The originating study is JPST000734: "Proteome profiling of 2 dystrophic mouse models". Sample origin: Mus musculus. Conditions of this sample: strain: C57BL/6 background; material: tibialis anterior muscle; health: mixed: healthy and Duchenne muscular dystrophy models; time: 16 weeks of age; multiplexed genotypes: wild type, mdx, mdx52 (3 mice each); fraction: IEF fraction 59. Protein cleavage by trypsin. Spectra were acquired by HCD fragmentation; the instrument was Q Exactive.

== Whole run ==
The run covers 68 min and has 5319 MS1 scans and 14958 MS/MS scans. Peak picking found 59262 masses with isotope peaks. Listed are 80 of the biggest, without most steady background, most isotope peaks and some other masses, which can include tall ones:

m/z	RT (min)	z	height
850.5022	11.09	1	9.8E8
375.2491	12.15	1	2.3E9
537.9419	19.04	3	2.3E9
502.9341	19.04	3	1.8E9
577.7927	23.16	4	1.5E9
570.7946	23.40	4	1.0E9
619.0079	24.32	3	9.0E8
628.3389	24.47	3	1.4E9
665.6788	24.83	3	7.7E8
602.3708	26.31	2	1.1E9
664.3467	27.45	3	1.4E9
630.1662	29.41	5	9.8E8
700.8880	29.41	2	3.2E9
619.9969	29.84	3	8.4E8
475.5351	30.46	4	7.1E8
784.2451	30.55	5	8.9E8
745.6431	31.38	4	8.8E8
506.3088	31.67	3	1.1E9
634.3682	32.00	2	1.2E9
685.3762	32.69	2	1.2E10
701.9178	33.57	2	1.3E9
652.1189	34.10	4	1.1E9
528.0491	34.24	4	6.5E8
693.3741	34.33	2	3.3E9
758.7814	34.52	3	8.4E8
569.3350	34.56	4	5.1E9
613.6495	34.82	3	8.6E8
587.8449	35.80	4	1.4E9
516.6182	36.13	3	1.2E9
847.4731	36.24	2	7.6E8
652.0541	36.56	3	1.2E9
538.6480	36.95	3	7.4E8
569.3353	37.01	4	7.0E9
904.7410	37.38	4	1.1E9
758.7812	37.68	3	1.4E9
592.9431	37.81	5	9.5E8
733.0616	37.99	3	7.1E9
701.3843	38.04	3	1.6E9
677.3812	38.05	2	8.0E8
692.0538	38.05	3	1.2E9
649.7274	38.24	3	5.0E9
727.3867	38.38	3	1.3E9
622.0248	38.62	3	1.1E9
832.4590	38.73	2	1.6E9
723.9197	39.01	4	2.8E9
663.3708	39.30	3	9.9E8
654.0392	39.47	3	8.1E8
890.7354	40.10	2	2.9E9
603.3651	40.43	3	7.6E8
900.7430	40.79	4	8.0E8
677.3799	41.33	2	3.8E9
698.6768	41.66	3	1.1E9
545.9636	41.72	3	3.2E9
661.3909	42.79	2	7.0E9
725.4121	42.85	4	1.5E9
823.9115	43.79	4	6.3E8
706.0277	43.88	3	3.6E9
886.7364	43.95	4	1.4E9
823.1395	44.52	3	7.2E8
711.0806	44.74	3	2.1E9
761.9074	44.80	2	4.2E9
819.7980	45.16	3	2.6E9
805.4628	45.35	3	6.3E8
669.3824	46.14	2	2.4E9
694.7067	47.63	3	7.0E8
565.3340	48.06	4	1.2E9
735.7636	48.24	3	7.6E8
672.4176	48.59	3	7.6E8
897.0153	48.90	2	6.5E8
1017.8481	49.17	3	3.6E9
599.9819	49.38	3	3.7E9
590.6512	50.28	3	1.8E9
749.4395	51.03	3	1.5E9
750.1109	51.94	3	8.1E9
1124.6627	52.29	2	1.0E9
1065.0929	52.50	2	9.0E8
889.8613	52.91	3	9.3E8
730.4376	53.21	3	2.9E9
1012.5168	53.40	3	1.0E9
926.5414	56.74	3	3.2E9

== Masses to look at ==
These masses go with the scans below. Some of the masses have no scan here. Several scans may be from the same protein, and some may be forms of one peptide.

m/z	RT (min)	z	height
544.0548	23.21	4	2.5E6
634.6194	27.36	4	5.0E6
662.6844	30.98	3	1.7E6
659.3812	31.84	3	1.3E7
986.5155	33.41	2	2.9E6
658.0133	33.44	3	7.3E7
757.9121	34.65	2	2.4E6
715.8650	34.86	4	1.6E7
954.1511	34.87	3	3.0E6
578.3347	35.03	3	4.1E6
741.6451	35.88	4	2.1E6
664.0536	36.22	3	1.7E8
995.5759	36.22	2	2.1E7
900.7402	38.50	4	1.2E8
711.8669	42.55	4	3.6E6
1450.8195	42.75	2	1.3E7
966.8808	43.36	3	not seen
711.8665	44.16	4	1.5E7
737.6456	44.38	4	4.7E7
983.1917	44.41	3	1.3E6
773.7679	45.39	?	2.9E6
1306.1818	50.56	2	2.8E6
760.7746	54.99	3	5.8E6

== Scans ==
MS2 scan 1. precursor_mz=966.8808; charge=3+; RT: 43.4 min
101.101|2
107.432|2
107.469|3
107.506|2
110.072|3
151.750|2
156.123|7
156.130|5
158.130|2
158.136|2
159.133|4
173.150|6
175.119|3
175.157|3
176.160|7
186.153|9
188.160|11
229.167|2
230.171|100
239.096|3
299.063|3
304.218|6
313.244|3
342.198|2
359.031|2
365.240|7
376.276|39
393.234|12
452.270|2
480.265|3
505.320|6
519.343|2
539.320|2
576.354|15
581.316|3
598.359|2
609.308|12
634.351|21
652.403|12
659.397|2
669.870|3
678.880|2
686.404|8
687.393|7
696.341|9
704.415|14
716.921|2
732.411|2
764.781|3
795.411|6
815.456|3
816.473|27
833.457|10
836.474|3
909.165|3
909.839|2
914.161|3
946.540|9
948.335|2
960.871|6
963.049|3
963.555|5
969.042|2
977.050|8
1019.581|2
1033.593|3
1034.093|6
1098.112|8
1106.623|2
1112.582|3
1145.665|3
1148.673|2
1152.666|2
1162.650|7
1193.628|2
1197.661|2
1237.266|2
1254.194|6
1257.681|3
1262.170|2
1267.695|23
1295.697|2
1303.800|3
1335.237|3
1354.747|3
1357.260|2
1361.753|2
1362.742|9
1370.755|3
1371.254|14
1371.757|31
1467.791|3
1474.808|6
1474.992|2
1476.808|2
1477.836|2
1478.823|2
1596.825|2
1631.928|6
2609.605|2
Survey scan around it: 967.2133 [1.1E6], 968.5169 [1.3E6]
Assignment: (+229.16)-YSESVK(+229.16)DAQEK(+229.16)LEQAEK(+229.16) [99%]
Protein: Tropomyosin beta chain (Tpm2, P58774)
Ion assignments: y1 376.276; y2 505.320; y3 576.354; y4 704.415; y5 833.457; y6 946.540; y7 1303.800; y7^2+ 652.403; y8^2+ 716.921; y10 1631.928; y10^2+ 816.473; y14^2+ 1145.665; b1 393.234; b2 480.265; b3 609.308; b4 696.341; b5 795.411; b6 1152.666; b7 1267.695; b7^2+ 634.351; b8^2+ 669.870; b11^2+ 977.050; b12^2+ 1033.593; b13^2+ 1098.112; b15^2+ 1197.661; y4-H2O 686.404; y4-NH3 687.393; a1 365.240; a2 452.270; a3 581.316; precursor-H2O^3+ 960.871; int SVK(+229.16)D 659.397; cleaved tag 230.171; b12^2+ 13C 1034.093

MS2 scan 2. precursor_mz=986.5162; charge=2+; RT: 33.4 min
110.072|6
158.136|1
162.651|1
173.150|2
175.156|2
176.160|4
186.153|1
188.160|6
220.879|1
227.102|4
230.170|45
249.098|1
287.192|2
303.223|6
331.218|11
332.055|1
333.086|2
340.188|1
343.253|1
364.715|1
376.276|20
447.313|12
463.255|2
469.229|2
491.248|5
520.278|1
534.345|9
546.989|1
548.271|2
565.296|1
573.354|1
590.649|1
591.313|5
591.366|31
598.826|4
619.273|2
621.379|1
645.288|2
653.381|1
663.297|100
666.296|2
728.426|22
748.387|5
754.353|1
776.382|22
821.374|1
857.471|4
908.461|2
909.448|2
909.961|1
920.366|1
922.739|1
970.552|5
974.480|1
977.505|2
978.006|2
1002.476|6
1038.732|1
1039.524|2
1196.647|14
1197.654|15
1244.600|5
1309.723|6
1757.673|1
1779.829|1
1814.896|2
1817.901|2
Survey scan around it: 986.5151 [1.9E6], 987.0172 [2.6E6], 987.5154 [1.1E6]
Assignment: (+229.16)-TC(+57.02)GDIPELEHGSAK(+229.16) [99%]
Protein: Complement factor H (Cfh, P06909)
Ion assignments: y1 376.276; y2 447.313; y3 534.345; y4 591.366; y5 728.426; y6 857.471; y7 970.552; y9 1196.647; y9^2+ 598.826; y10 1309.723; b1 331.218; b2 491.248; b3 548.271; b4 663.297; b5 776.382; b7 1002.476; b9 1244.600; y4-H2O 573.354; b4-H2O 645.288; b12-H2O^2+ 754.353; a1 303.223; a2 463.255; a3 520.278; a5 748.387; a7 974.480; precursor-H2O^2+ 977.505; precursor-NH3^2+ 978.006; int PE 227.102; int C(+57.02)GD 333.086; int IPE 340.188; int PELE 469.229; H immonium 110.072; cleaved tag 230.170; y9 13C 1197.654

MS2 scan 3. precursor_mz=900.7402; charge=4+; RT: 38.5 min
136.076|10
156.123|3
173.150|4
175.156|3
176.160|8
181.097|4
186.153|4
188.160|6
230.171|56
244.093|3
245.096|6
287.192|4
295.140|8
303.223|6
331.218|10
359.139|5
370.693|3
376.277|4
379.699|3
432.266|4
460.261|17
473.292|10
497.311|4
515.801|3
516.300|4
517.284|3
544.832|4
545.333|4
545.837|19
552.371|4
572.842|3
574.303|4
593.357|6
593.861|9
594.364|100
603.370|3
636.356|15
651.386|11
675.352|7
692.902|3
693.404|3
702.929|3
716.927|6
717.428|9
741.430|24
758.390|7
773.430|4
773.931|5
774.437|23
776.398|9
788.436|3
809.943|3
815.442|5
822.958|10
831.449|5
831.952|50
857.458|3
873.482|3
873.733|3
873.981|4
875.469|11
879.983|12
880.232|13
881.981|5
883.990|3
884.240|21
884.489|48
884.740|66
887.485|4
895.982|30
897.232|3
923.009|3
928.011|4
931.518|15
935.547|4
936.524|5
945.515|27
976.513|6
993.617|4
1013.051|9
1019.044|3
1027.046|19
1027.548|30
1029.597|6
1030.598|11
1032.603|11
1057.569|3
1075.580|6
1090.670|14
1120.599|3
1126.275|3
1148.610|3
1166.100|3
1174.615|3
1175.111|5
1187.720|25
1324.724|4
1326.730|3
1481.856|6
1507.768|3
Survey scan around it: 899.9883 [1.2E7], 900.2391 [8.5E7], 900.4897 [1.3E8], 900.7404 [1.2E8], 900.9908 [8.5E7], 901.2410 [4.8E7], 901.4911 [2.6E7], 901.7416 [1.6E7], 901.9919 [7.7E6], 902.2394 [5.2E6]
Assignment: (+229.16)-TEGGTTVTVK(+229.16)DDQVYPMNPPK(+229.16)YDK(+229.16) [99%]
Protein: Myosin-1 (Myh1, Q5SX40)
Ion assignments: y1 376.277; y6^2+ 603.370; b1 331.218; b2 460.261; b3 517.284; b4 574.303; b5 675.352; b6 776.398; b7 875.469; b8 976.513; b9 1075.580; b10^2+ 716.927; b11^2+ 774.437; b12^2+ 831.952; b13^2+ 895.982; b14^2+ 945.515; b15^2+ 1027.046; y2-H2O 473.292; y3-H2O 636.356; y4-H2O 993.617; y4-H2O^2+ 497.311; y5-H2O 1090.670; y5-H2O^2+ 545.837; y6-H2O 1187.720; y6-H2O^2+ 594.364; y7-H2O^2+ 651.386; b6-H2O 758.390; b7-H2O 857.458; b9-H2O 1057.569; a1 303.223; a2 432.266; int DQ 244.093; int PPK(+229.16) 552.371; Y immonium 136.076; cleaved tag 230.171; b10^2+ 13C 717.428; b15^2+ 13C 1027.548

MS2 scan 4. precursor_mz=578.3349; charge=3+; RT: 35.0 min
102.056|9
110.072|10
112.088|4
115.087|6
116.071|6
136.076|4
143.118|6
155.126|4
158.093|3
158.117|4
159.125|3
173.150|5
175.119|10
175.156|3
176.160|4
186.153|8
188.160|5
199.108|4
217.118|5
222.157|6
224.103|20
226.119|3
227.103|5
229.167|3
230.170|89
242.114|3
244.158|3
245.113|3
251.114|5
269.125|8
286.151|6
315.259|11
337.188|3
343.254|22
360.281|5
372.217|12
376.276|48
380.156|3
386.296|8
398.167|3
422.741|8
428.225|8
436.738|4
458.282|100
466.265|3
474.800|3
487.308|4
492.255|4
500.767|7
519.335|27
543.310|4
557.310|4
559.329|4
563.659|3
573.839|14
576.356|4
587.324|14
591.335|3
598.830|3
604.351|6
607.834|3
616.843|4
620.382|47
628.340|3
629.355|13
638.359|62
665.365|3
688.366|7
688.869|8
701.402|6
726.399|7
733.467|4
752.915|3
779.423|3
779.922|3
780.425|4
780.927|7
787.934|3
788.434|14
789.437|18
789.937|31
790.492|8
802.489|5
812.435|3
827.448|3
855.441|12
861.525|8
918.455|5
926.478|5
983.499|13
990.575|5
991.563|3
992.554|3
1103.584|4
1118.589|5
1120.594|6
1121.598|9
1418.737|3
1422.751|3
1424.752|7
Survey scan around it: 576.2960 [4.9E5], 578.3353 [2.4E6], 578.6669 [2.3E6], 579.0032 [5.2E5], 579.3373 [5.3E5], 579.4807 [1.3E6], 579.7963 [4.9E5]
Assignment: (+229.16)-LDEREAGITE(+14.02)K(+229.16) [90%]
Protein: Triosephosphate isomerase (Tpi1, P17751)
Ion assignments: y1 376.276; y2 519.335; y3 620.382; y4 733.467; y5 790.492; y6 861.525; y7 990.575; y8^2+ 573.839; y9^2+ 638.359; b1 343.254; b2 458.282; b3 587.324; b4^2+ 372.217; b5^2+ 436.738; b7^2+ 500.767; b8^2+ 557.310; b9^2+ 607.834; y9-H2O^2+ 629.355; b4-NH3 726.399; b5-NH3 855.441; b5-NH3^2+ 428.225; b6-NH3 926.478; b7-NH3 983.499; b7-NH3^2+ 492.255; b9-H2O^2+ 598.830; a1 315.259; a3 559.329; int TE(+14.02)-CO 217.118; int TE(+14.02)-H2O 227.103; int TE(+14.02) 245.113; int ER 286.151; E immonium 102.056; R-NH3 immonium 112.088; cleaved tag 230.170

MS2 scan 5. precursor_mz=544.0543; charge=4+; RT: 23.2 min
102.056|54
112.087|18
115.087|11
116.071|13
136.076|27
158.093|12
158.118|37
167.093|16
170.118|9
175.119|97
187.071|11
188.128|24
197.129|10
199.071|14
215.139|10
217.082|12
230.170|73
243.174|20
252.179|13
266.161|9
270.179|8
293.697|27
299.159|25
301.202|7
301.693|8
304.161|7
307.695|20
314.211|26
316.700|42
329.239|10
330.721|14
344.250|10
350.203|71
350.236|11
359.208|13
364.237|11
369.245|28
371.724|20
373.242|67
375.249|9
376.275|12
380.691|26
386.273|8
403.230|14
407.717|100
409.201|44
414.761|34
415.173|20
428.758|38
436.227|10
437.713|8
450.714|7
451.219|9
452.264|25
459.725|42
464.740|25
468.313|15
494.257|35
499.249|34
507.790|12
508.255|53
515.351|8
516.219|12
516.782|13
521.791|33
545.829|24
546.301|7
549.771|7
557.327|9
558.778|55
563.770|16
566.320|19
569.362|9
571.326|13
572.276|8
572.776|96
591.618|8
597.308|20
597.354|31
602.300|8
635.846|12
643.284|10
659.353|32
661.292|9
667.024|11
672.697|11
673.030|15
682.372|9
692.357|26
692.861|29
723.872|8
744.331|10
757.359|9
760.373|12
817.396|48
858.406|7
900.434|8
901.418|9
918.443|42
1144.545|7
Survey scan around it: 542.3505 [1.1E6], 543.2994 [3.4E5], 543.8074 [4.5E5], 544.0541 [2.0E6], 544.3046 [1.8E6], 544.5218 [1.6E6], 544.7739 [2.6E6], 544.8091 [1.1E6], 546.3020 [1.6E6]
Assignment: (+229.16)-VRELEGEVENEQK(+229.16)R [99%]
Protein: Myosin-1 (Myh1, Q5SX40) (or a close relative)
Ion assignments: y1 175.119; y3^2+ 330.721; y5^2+ 452.264; y6^2+ 516.782; y7^2+ 566.320; y9^2+ 659.353; y10^2+ 723.872; b1 329.239; b2^2+ 243.174; b3^2+ 307.695; b4^2+ 364.237; b5^2+ 428.758; b7^2+ 521.791; b8^2+ 571.326; b9^2+ 635.846; b10^2+ 692.861; y1-NH3 158.093; y2-NH3 515.351; b2-NH3 468.313; b3-NH3 597.354; E immonium 102.056; R-NH3 immonium 112.087; cleaved tag 230.170

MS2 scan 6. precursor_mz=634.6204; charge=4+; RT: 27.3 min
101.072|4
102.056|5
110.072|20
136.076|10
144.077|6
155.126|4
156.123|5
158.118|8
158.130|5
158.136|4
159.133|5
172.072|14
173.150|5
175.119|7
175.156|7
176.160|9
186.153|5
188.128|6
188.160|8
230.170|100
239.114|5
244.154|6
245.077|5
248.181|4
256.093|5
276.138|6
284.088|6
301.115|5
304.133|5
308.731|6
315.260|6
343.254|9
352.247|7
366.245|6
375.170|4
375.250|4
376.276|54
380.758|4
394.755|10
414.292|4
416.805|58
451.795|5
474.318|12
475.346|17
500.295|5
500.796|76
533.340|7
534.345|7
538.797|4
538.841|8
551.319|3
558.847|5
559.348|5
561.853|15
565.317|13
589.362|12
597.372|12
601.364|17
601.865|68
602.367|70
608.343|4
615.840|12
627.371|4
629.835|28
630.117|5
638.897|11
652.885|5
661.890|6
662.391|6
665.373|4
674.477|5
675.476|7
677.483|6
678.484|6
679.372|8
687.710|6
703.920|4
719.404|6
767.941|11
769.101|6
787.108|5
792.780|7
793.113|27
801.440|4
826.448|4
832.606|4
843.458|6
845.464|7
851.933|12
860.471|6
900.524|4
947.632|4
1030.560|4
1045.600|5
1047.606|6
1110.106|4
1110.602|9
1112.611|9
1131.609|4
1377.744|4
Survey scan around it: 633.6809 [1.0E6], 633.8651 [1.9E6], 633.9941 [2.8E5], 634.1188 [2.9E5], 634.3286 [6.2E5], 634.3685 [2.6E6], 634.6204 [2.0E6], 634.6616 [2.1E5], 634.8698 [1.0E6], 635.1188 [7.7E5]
Assignment: (+229.16)-GK(+229.16)SGPDEEVTEDK(+229.16)VK(+229.16) isolated at M+1 [99%]
Protein: Ankyrin-3 (Ank3, G5E8K5)
Ion assignments: y1 376.276; y2 475.346; y3 832.606; y3^2+ 416.805; y4 947.632; y4^2+ 474.318; y5^2+ 538.841; y6^2+ 589.362; y7^2+ 638.897; y9^2+ 767.941; b3^2+ 366.245; b4^2+ 394.755; b6^2+ 500.796; b7^2+ 565.317; b8^2+ 629.835; b9^2+ 679.372; b12^2+ 851.933; b13^2+ 1030.560; precursor-NH3^4+ 630.117; E immonium 102.056; cleaved tag 230.170

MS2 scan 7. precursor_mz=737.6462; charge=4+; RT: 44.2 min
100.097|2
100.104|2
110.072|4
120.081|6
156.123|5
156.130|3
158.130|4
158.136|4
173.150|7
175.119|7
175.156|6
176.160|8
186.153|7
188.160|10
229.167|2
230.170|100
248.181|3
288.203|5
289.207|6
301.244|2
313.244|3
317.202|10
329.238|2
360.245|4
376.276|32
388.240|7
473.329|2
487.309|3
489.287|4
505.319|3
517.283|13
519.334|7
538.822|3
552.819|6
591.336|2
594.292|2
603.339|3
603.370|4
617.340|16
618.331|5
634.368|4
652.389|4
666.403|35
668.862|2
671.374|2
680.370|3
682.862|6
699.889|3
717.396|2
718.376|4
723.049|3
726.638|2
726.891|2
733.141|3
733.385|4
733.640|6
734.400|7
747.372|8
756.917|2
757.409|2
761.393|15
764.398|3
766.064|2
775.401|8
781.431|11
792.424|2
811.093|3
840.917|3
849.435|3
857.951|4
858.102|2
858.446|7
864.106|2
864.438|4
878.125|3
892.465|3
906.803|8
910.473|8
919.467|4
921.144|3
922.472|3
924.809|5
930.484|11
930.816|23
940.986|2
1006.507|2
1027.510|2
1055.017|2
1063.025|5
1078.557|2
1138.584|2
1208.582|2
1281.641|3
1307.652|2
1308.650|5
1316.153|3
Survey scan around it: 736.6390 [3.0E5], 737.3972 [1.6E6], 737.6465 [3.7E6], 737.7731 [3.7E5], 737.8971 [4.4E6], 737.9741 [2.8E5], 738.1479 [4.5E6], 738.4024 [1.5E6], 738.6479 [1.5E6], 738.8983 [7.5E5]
Assignment: (+229.16)-SAETEK(+229.16)EMANMK(+229.16)EEFEK(+229.16) [99%]
Protein: Myosin-1 (Myh1, Q5SX40)
Ion assignments: y1 376.276; y2 505.319; y3 652.389; y4 781.431; y5 910.473; y6^2+ 634.368; y7^2+ 699.889; y8^2+ 756.917; y9^2+ 792.424; y10^2+ 857.951; y11^2+ 922.472; y12^3+ 734.400; y14^3+ 811.093; b1 317.202; b2 388.240; b3 517.283; b4 618.331; b5 747.372; b6^2+ 552.819; b7^2+ 617.340; b8^2+ 682.862; b9^2+ 718.376; b10^2+ 775.401; b11^2+ 840.917; b13^3+ 723.049; b14^3+ 766.064; b16^3+ 858.102; y2-H2O 487.309; y4-NH3 764.398; y5-H2O 892.465; y10-NH3^2+ 849.435; a1 289.207; a2 360.245; a3 489.287; precursor-H2O^4+ 733.141; precursor-NH3^4+ 733.385; int ETEK(+229.16) 717.396; F immonium 120.081; cleaved tag 230.170; precursor-NH3^4+ 13C 733.640; y10^2+ 13C 858.446

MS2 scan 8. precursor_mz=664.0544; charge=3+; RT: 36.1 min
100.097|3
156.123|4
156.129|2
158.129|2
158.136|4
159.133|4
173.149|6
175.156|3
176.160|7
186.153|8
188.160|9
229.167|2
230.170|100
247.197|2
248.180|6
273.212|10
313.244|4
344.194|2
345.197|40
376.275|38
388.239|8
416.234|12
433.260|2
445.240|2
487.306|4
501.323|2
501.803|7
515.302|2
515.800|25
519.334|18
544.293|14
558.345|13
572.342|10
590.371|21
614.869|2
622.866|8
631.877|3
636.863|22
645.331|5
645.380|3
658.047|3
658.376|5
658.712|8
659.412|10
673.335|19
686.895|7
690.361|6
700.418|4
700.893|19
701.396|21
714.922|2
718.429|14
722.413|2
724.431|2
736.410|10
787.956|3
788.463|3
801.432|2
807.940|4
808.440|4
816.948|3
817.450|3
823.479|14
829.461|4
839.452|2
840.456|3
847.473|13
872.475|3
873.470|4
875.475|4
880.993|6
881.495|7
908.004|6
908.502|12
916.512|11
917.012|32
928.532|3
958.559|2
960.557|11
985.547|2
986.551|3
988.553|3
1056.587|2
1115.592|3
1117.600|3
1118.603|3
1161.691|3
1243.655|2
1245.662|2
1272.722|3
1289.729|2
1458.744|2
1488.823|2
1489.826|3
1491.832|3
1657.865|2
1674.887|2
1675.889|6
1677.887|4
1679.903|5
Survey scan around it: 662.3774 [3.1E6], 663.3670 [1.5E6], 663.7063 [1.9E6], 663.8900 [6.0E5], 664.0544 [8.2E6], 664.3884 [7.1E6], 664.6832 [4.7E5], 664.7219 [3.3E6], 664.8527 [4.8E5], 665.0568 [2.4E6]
Assignment: (+229.16)-DAQEK(+229.16)LEQAE(+14.02)K(+229.16) [90%]
Protein: Tropomyosin beta chain (Tpm2, P58774)
Ion assignments: y1 376.275; y2 519.334; y3 590.371; y4 718.429; y5 847.473; y6 960.557; y7^2+ 659.412; y9^2+ 787.956; y10^2+ 823.479; b1 345.197; b2 416.234; b3 544.293; b4 673.335; b5^2+ 515.800; b6^2+ 572.342; b7 1272.722; b7^2+ 636.863; b8^2+ 700.893; b9^2+ 736.410; b10^2+ 807.940; y2-H2O 501.323; y4-H2O 700.418; y4-NH3 701.396; y5-H2O 829.461; y8-H2O^2+ 714.922; a2 388.239; precursor-H2O^3+ 658.047; precursor-NH3^3+ 658.376; int EK(+229.16) 487.306; cleaved tag 230.170; precursor-NH3^3+ 13C 658.712; y9^2+ 13C 788.463; b10^2+ 13C 808.440

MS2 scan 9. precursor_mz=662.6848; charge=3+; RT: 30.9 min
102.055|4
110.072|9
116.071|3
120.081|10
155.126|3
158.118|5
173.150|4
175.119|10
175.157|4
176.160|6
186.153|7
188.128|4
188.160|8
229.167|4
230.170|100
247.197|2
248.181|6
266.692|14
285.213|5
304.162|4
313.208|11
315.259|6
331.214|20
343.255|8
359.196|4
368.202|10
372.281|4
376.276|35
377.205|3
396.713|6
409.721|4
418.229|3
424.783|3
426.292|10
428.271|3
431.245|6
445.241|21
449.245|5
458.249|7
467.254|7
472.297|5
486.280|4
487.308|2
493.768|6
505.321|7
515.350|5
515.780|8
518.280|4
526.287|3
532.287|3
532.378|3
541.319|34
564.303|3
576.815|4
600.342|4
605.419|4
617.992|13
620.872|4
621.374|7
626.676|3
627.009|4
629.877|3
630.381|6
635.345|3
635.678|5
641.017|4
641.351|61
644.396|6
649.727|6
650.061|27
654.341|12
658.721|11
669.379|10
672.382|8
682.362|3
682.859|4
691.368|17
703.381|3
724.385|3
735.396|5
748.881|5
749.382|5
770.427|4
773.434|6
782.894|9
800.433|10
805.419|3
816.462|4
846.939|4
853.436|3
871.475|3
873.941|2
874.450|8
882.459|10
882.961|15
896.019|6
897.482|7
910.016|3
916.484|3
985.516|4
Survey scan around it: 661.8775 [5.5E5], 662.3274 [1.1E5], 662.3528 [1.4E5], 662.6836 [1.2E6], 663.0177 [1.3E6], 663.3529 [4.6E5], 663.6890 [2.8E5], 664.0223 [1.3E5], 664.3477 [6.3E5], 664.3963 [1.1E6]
Assignment: (+229.16)-M(+15.99)LDQTTNFEERK(+229.16) [99%]
Protein: Smoothelin (Smtn, Q921U8)
Ion assignments: y1 376.276; y2 532.378; y2^2+ 266.692; y3^2+ 331.214; y6^2+ 526.287; y7^2+ 576.815; y9^2+ 691.368; y10^2+ 748.881; y11^2+ 805.419; b1 377.205; y2-NH3 515.350; y3-NH3 644.396; y4-NH3 773.434; y9-H2O^2+ 682.362; y9-NH3^2+ 682.859; b2-CH4SO 426.292; b3-CH4SO 541.319; b4-CH4SO 669.379; b5-CH4SO 770.427; b6-CH4SO 871.475; b7-CH4SO 985.516; precursor-CH4SO^3+ 641.351; E immonium 102.055; F immonium 120.081; cleaved tag 230.170; y10^2+ 13C 749.382

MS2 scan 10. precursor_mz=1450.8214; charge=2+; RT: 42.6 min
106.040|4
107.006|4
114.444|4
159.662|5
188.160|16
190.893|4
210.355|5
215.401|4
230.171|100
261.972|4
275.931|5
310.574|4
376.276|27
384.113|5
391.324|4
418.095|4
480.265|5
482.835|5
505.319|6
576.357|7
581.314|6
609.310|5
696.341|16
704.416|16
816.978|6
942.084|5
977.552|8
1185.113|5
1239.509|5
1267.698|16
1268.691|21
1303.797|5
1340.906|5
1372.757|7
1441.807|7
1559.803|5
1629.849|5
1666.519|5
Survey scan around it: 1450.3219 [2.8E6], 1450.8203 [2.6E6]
Assignment: (+229.16)-YSESVK(+229.16)DAQEK(+229.16)LEQAEK(+229.16) isolated at M+2 [98%]
Protein: Tropomyosin beta chain (Tpm2, P58774)
Ion assignments: y1 376.276; y2 505.319; y3 576.357; y4 704.416; y7 1303.797; b2 480.265; b3 609.310; b4 696.341; b7 1267.698; a3 581.314; cleaved tag 230.171; b7 13C 1268.691

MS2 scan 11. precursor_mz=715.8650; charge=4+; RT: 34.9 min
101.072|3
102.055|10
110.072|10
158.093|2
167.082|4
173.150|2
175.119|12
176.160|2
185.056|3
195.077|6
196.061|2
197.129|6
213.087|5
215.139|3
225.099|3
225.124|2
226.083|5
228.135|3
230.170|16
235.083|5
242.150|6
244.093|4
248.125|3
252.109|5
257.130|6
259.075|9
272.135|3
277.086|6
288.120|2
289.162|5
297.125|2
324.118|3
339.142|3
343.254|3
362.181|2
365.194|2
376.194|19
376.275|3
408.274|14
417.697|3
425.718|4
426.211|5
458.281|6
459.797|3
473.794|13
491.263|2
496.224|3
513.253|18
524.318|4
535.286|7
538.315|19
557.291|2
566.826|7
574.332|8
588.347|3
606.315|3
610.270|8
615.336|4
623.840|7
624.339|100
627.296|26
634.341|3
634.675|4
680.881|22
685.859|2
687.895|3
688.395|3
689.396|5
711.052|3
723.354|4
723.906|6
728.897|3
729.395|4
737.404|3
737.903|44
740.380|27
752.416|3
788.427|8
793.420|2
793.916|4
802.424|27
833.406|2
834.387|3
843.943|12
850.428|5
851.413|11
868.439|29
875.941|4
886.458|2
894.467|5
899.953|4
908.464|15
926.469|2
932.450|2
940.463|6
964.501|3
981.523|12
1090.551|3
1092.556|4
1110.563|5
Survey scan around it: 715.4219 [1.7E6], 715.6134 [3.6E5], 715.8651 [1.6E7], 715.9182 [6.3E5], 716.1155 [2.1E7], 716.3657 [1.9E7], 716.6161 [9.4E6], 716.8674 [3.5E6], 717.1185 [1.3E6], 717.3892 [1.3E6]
Assignment: (+229.16)-K(+100.02)K(+229.16)MEGDLNEM(+15.99)EIQLNHSNR [90%]
Protein: Myosin-1 (Myh1, Q5SX40) (or a close relative)
Ion assignments: y1 175.119; y2 289.162; y3 376.194; y4 513.253; y4^2+ 257.130; y5 627.296; y6 740.380; y7 868.439; y8 981.523; y8^2+ 491.263; y9 1110.563; b1 458.281; b2^2+ 408.274; b3^2+ 473.794; b4^2+ 538.315; b5^2+ 566.826; b6^2+ 624.339; b7^2+ 680.881; b8^2+ 737.903; b9^2+ 802.424; b9^3+ 535.286; b10^2+ 875.941; b11^2+ 940.463; y1-NH3 158.093; y2-NH3 272.135; y4-NH3 496.224; y4-H2O^2+ 248.125; y5-NH3 610.270; y6-NH3 723.354; y6-NH3^2+ 362.181; y7-H2O 850.428; y7-NH3 851.413; y7-H2O^2+ 425.718; y7-NH3^2+ 426.211; y8-NH3 964.501; y9-H2O 1092.556; b6-H2O^2+ 615.336; b8-H2O^2+ 728.897; b8-NH3^2+ 729.395; b9-H2O^2+ 793.420; b9-NH3^2+ 793.916; int HS 225.099; int NE-H2O 226.083; int LN 228.135; int IQ 242.150; int NE 244.093; int NH 252.109; int EM(+15.99)-H2O 259.075; int EM(+15.99) 277.086; int NHS 339.142; int LNH 365.194; Q immonium 101.072; E immonium 102.055; H immonium 110.072; cleaved tag 230.170

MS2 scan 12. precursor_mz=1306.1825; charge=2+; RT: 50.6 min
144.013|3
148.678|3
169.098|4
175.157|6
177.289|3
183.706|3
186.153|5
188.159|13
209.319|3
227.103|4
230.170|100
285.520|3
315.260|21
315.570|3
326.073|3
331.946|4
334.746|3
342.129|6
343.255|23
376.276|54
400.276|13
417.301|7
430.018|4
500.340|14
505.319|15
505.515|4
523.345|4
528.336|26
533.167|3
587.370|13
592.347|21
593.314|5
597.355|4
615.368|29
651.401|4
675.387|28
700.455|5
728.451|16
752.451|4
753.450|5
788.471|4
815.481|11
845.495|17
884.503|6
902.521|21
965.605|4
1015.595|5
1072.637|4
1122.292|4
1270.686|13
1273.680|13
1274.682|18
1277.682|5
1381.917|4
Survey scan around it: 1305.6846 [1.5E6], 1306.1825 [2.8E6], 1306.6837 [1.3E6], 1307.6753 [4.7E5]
Assignment: (+229.16)-IGQSLSSLTC(+57.02)PAEQGIM(+15.99)SEK(+229.16) isolated at M+1 [85%] / (+229.16)-IGQSLSSLTC(+57.02)P(+15.99)AEQGIMSEK(+229.16) isolated at M+1 [15%]
Protein: Microtubule-actin cross-linking factor 1, isoforms 6/7 (Macf1, Q69ZZ9)
Ion assignments for the leading candidate: y1 376.276; y2 505.319; y3 592.347; b1 343.255; b2 400.276; b3 528.336; b4 615.368; b5 728.451; b6 815.481; b7 902.521; b8 1015.595; y4-CH4SO 675.387; y5-CH4SO 788.471; y6-CH4SO 845.495; y10-CH4SO 1270.686; b4-H2O 597.355; b7-H2O 884.503; a1 315.260; a3 500.340; a4 587.370; a5 700.455; precursor-CH4SO^2+ 1273.680; int PA 169.098; cleaved tag 230.170

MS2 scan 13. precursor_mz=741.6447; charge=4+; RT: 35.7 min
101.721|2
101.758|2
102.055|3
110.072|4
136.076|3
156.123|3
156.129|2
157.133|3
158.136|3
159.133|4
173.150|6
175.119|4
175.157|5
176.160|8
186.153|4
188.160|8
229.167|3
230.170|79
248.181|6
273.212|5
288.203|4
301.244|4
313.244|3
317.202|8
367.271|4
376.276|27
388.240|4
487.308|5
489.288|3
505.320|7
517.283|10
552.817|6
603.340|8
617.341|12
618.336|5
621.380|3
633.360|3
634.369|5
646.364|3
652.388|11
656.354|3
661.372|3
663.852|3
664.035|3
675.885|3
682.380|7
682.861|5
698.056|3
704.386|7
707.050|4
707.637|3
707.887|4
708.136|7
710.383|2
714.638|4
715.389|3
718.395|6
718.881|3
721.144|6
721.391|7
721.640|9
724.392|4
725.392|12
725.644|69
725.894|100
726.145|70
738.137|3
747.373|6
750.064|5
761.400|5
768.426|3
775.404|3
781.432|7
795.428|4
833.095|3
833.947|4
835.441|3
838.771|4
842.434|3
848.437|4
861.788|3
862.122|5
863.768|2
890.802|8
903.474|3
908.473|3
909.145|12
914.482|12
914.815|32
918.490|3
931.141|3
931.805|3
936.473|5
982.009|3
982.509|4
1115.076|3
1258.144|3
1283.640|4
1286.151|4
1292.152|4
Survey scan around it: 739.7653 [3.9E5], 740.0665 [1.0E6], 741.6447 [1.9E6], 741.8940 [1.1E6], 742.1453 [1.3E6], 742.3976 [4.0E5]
Compared with scan 7, the neutral mass is about 15.99 Da heavier. Shared peaks include scan 7's b7^2+, b8^2+, b10^2+, y1, y2, y3, y4 and y6^2+. Moved by the same mass, divided by the ion's charge: scan 7's y7^2+ to 707.887.
Assignment: (+229.16)-SAETEK(+229.16)EMANM(+15.99)K(+229.16)EEFEK(+229.16) [99%]
Protein: Myosin-1 (Myh1, Q5SX40)
Ion assignments: y1 376.276; y2 505.320; y3 652.388; y4 781.432; y6^2+ 634.369; y7^2+ 707.887; b1 317.202; b2 388.240; b3 517.283; b4 618.336; b5 747.373; b6^2+ 552.817; b7^2+ 617.341; b8^2+ 682.861; b10^2+ 775.404; y2-H2O 487.308; y7-CH4SO^2+ 675.885; a3 489.288; precursor-CH4SO^4+ 725.644; E immonium 102.055; cleaved tag 230.170; precursor-CH4SO^4+ 13C 725.894; precursor-CH4SO^4+ 13C2 726.145

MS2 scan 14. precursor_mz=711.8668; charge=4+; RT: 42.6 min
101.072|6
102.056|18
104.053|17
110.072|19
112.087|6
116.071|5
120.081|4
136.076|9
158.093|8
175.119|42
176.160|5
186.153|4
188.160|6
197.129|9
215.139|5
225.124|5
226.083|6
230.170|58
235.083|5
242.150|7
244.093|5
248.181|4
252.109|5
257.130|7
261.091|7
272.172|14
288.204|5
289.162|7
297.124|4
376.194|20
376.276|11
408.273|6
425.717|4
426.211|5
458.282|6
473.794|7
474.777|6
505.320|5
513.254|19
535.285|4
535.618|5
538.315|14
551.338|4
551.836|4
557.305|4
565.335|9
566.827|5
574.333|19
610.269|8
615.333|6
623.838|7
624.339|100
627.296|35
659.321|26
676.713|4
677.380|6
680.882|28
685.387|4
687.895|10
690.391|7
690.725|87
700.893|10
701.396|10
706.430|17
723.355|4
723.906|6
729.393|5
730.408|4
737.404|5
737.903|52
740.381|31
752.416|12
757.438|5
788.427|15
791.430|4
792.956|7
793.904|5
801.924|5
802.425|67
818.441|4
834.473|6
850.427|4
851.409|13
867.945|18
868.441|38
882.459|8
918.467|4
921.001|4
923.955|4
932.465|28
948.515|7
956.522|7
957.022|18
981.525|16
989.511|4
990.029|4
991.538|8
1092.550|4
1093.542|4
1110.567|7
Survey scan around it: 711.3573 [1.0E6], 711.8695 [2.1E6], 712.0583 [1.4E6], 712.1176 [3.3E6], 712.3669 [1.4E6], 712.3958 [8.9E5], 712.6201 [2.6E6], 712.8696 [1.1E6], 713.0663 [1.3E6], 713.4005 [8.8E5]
Against scan 11, the neutral mass is about 15.99 Da lighter. The peaks in common include that scan's y3, y4, y4^2+, y5, y6, y7, y8 and y9. Moved by the same mass, divided by the ion's charge: that scan's b10^2+ to 867.945, b11^2+ to 932.465.
Assignment: (+229.16)-K(+100.02)K(+229.16)MEGDLNEMEIQLNHSNR [90%]
Protein: Myosin-1 (Myh1, Q5SX40) (or a close relative)
Ion assignments: y1 175.119; y2 289.162; y3 376.194; y4 513.254; y4^2+ 257.130; y5 627.296; y6 740.381; y7 868.441; y8 981.525; y9 1110.567; b1 458.282; b2^2+ 408.273; b3^2+ 473.794; b4^2+ 538.315; b5^2+ 566.827; b6^2+ 624.339; b7^2+ 680.882; b8^2+ 737.903; b9^2+ 802.425; b9^3+ 535.285; b10^2+ 867.945; b11^2+ 932.465; y1-NH3 158.093; y5-NH3 610.269; y6-NH3 723.355; y7-H2O 850.427; y7-NH3 851.409; y7-H2O^2+ 425.717; y7-NH3^2+ 426.211; y9-H2O 1092.550; y9-NH3 1093.542; b6-H2O^2+ 615.333; b8-NH3^2+ 729.393; b9-NH3^2+ 793.904; b11-NH3^2+ 923.955; int NE-H2O 226.083; int IQ 242.150; int NE 244.093; int NH 252.109; int ME 261.091; Q immonium 101.072; E immonium 102.056; M immonium 104.053; H immonium 110.072; R-NH3 immonium 112.087; cleaved tag 230.170; b9^3+ 13C 535.618

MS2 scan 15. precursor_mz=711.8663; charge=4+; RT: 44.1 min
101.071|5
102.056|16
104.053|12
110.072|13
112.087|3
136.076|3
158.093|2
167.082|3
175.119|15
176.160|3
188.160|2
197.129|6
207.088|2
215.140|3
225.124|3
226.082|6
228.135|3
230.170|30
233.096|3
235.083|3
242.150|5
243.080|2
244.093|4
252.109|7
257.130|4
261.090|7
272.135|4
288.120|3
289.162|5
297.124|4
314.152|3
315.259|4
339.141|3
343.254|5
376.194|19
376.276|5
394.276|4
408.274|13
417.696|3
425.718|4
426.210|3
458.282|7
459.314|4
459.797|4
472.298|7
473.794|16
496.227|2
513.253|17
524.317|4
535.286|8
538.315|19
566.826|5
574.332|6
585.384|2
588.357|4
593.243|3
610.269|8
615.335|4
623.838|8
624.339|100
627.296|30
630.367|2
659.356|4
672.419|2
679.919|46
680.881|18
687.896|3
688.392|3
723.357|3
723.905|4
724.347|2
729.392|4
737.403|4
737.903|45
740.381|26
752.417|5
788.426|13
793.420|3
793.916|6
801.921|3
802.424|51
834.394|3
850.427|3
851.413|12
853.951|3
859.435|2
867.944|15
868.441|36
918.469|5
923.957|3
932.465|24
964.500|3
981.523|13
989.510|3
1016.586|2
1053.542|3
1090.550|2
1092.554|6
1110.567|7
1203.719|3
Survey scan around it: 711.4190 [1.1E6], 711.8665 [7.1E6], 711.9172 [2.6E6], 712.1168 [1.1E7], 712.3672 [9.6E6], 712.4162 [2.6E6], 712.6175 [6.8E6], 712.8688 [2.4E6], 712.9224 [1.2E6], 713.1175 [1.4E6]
The same precursor as scan 14, but 2 min later. The peaks in common include that scan's y3, y4, y4^2+, y5, y6, y7, y8 and y9.
Assignment: (+229.16)-K(+100.02)K(+229.16)MEGDLNEMEIQLNHSNR [90%]
Protein: Myosin-1 (Myh1, Q5SX40) (or a close relative)
Ion assignments: y1 175.119; y2 289.162; y3 376.194; y4 513.253; y4^2+ 257.130; y5 627.296; y5^2+ 314.152; y6 740.381; y7 868.441; y8 981.523; y9 1110.567; b1 458.282; b2^2+ 408.274; b3^2+ 473.794; b4^2+ 538.315; b5^2+ 566.826; b6^2+ 624.339; b7^2+ 680.881; b8^2+ 737.903; b9^2+ 802.424; b9^3+ 535.286; b10^2+ 867.944; b11^2+ 932.465; y1-NH3 158.093; y2-NH3 272.135; y4-NH3 496.227; y5-NH3 610.269; y6-NH3 723.357; y7-H2O 850.427; y7-NH3 851.413; y7-H2O^2+ 425.718; y7-NH3^2+ 426.210; y8-NH3 964.500; y9-H2O 1092.554; b6-H2O^2+ 615.335; b8-NH3^2+ 729.392; b9-H2O^2+ 793.420; b9-NH3^2+ 793.916; b10-NH3^2+ 859.435; b11-NH3^2+ 923.957; int NE-H2O 226.082; int LN 228.135; int ME-CO 233.096; int IQ 242.150; int ME-H2O 243.080; int NE 244.093; int NH 252.109; int ME 261.090; int NHS 339.141; Q immonium 101.071; E immonium 102.056; M immonium 104.053; H immonium 110.072; R-NH3 immonium 112.087; cleaved tag 230.170

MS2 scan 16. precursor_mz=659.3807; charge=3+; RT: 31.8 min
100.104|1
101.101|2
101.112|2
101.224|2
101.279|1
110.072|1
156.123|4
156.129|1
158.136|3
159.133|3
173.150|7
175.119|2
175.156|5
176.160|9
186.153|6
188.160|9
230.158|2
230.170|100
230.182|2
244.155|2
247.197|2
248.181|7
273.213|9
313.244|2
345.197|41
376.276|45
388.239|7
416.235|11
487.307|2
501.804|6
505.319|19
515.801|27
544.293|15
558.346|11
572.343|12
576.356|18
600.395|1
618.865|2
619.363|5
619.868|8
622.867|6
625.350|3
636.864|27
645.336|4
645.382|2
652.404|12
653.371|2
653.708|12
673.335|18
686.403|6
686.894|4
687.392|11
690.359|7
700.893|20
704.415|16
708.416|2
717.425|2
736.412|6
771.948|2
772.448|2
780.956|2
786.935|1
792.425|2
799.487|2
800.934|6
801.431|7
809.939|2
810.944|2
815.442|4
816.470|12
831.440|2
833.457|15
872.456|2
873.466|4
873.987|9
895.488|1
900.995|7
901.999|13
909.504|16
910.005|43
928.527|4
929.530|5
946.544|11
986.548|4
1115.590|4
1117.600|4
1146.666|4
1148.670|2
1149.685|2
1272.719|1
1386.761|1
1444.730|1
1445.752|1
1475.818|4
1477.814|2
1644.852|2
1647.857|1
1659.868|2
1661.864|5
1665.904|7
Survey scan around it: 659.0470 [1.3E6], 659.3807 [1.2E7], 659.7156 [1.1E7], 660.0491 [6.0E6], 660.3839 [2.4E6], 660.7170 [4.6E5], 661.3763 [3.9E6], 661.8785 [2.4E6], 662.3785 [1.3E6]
Against scan 8, this peptide measures about 14.02 Da lighter. Recurring here: that scan's b4, b5^2+, b6^2+, b7, b7^2+, b8^2+, b9^2+ and y1. Shifted by that mass, divided by the ion's charge: that scan's b10^2+ to 800.934, y2 to 505.319, y3 to 576.356, y4 to 704.415, y5 to 833.457.
Assignment: (+229.16)-DAQEK(+229.16)LEQAEK(+229.16) [99%]
Protein: Tropomyosin beta chain (Tpm2, P58774)
Ion assignments: y1 376.276; y2 505.319; y3 576.356; y4 704.415; y5 833.457; y6 946.544; y7^2+ 652.404; y9^2+ 780.956; y10^2+ 816.470; b1 345.197; b2 416.235; b3 544.293; b4 673.335; b5^2+ 515.801; b6^2+ 572.343; b7 1272.719; b7^2+ 636.864; b8^2+ 700.893; b9^2+ 736.412; b10^2+ 800.934; y2-H2O 487.307; y2-H2O^2+ 244.155; y3-H2O 558.346; y4-H2O 686.403; y4-NH3 687.392; y5-H2O 815.442; y6-H2O 928.527; y8-NH3^2+ 708.416; y9-H2O^2+ 771.948; y9-NH3^2+ 772.448; b10-NH3^2+ 792.425; a2 388.239; a4 645.336; precursor-H2O^3+ 653.371; precursor-NH3^3+ 653.708; int EK(+229.16)L 600.395; cleaved tag 230.170; b10^2+ 13C 801.431

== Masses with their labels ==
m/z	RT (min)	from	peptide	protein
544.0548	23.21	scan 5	(+229.16)-VRELEGEVENEQK(+229.16)R	Myh1 (or a close relative)
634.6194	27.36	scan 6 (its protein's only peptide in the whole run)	(+229.16)-GK(+229.16)SGPDEEVTEDK(+229.16)VK(+229.16) isolated at M+1	Ank3 (rests on one peptide)
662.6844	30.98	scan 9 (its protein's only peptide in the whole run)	(+229.16)-M(+15.99)LDQTTNFEERK(+229.16)	Smtn (rests on one peptide)
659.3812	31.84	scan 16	(+229.16)-DAQEK(+229.16)LEQAEK(+229.16)	Tpm2
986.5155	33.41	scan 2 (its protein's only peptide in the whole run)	(+229.16)-TC(+57.02)GDIPELEHGSAK(+229.16)	Cfh (rests on one peptide)
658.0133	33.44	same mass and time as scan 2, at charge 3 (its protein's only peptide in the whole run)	(+229.16)-TC(+57.02)GDIPELEHGSAK(+229.16)	Cfh (rests on one peptide)
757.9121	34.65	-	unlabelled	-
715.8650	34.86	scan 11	(+229.16)-K(+100.02)K(+229.16)MEGDLNEM(+15.99)EIQLNHSNR	Myh1 (or a close relative)
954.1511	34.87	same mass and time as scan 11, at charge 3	(+229.16)-K(+100.02)K(+229.16)MEGDLNEM(+15.99)EIQLNHSNR	Myh1 (or a close relative)
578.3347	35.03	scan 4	(+229.16)-LDEREAGITE(+14.02)K(+229.16)	Tpi1
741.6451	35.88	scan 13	(+229.16)-SAETEK(+229.16)EMANM(+15.99)K(+229.16)EEFEK(+229.16)	Myh1
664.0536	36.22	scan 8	(+229.16)-DAQEK(+229.16)LEQAE(+14.02)K(+229.16)	Tpm2
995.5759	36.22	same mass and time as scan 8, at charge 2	(+229.16)-DAQEK(+229.16)LEQAE(+14.02)K(+229.16)	Tpm2
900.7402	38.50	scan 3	(+229.16)-TEGGTTVTVK(+229.16)DDQVYPMNPPK(+229.16)YDK(+229.16)	Myh1
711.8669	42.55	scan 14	(+229.16)-K(+100.02)K(+229.16)MEGDLNEMEIQLNHSNR	Myh1 (or a close relative)
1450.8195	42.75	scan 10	(+229.16)-YSESVK(+229.16)DAQEK(+229.16)LEQAEK(+229.16) isolated at M+2	Tpm2
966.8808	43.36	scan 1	(+229.16)-YSESVK(+229.16)DAQEK(+229.16)LEQAEK(+229.16)	Tpm2
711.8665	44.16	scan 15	(+229.16)-K(+100.02)K(+229.16)MEGDLNEMEIQLNHSNR	Myh1 (or a close relative)
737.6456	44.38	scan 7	(+229.16)-SAETEK(+229.16)EMANMK(+229.16)EEFEK(+229.16)	Myh1
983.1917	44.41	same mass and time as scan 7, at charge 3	(+229.16)-SAETEK(+229.16)EMANMK(+229.16)EEFEK(+229.16)	Myh1
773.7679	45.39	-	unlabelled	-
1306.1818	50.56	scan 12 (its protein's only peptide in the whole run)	(+229.16)-IGQSLSSLTC(+57.02)PAEQGIM(+15.99)SEK(+229.16) isolated at M+1 (site uncertain)	Macf1 (rests on one peptide)
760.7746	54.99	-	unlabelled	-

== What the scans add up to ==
- Scans 1, 8, 10 and 16: 2 peptides of Tropomyosin beta chain (Tpm2, P58774). These scans cover residues 60-76 of its 284 residues.
- Scans 3, 5, 7, 11, 13, 14 and 15: 4 peptides of Myosin-1 (Myh1, Q5SX40). These scans cover residues 64-87, 849-865, 1623-1641 and 1826-1839 of its 1942 residues. 2 of the peptides could also come from a close relative.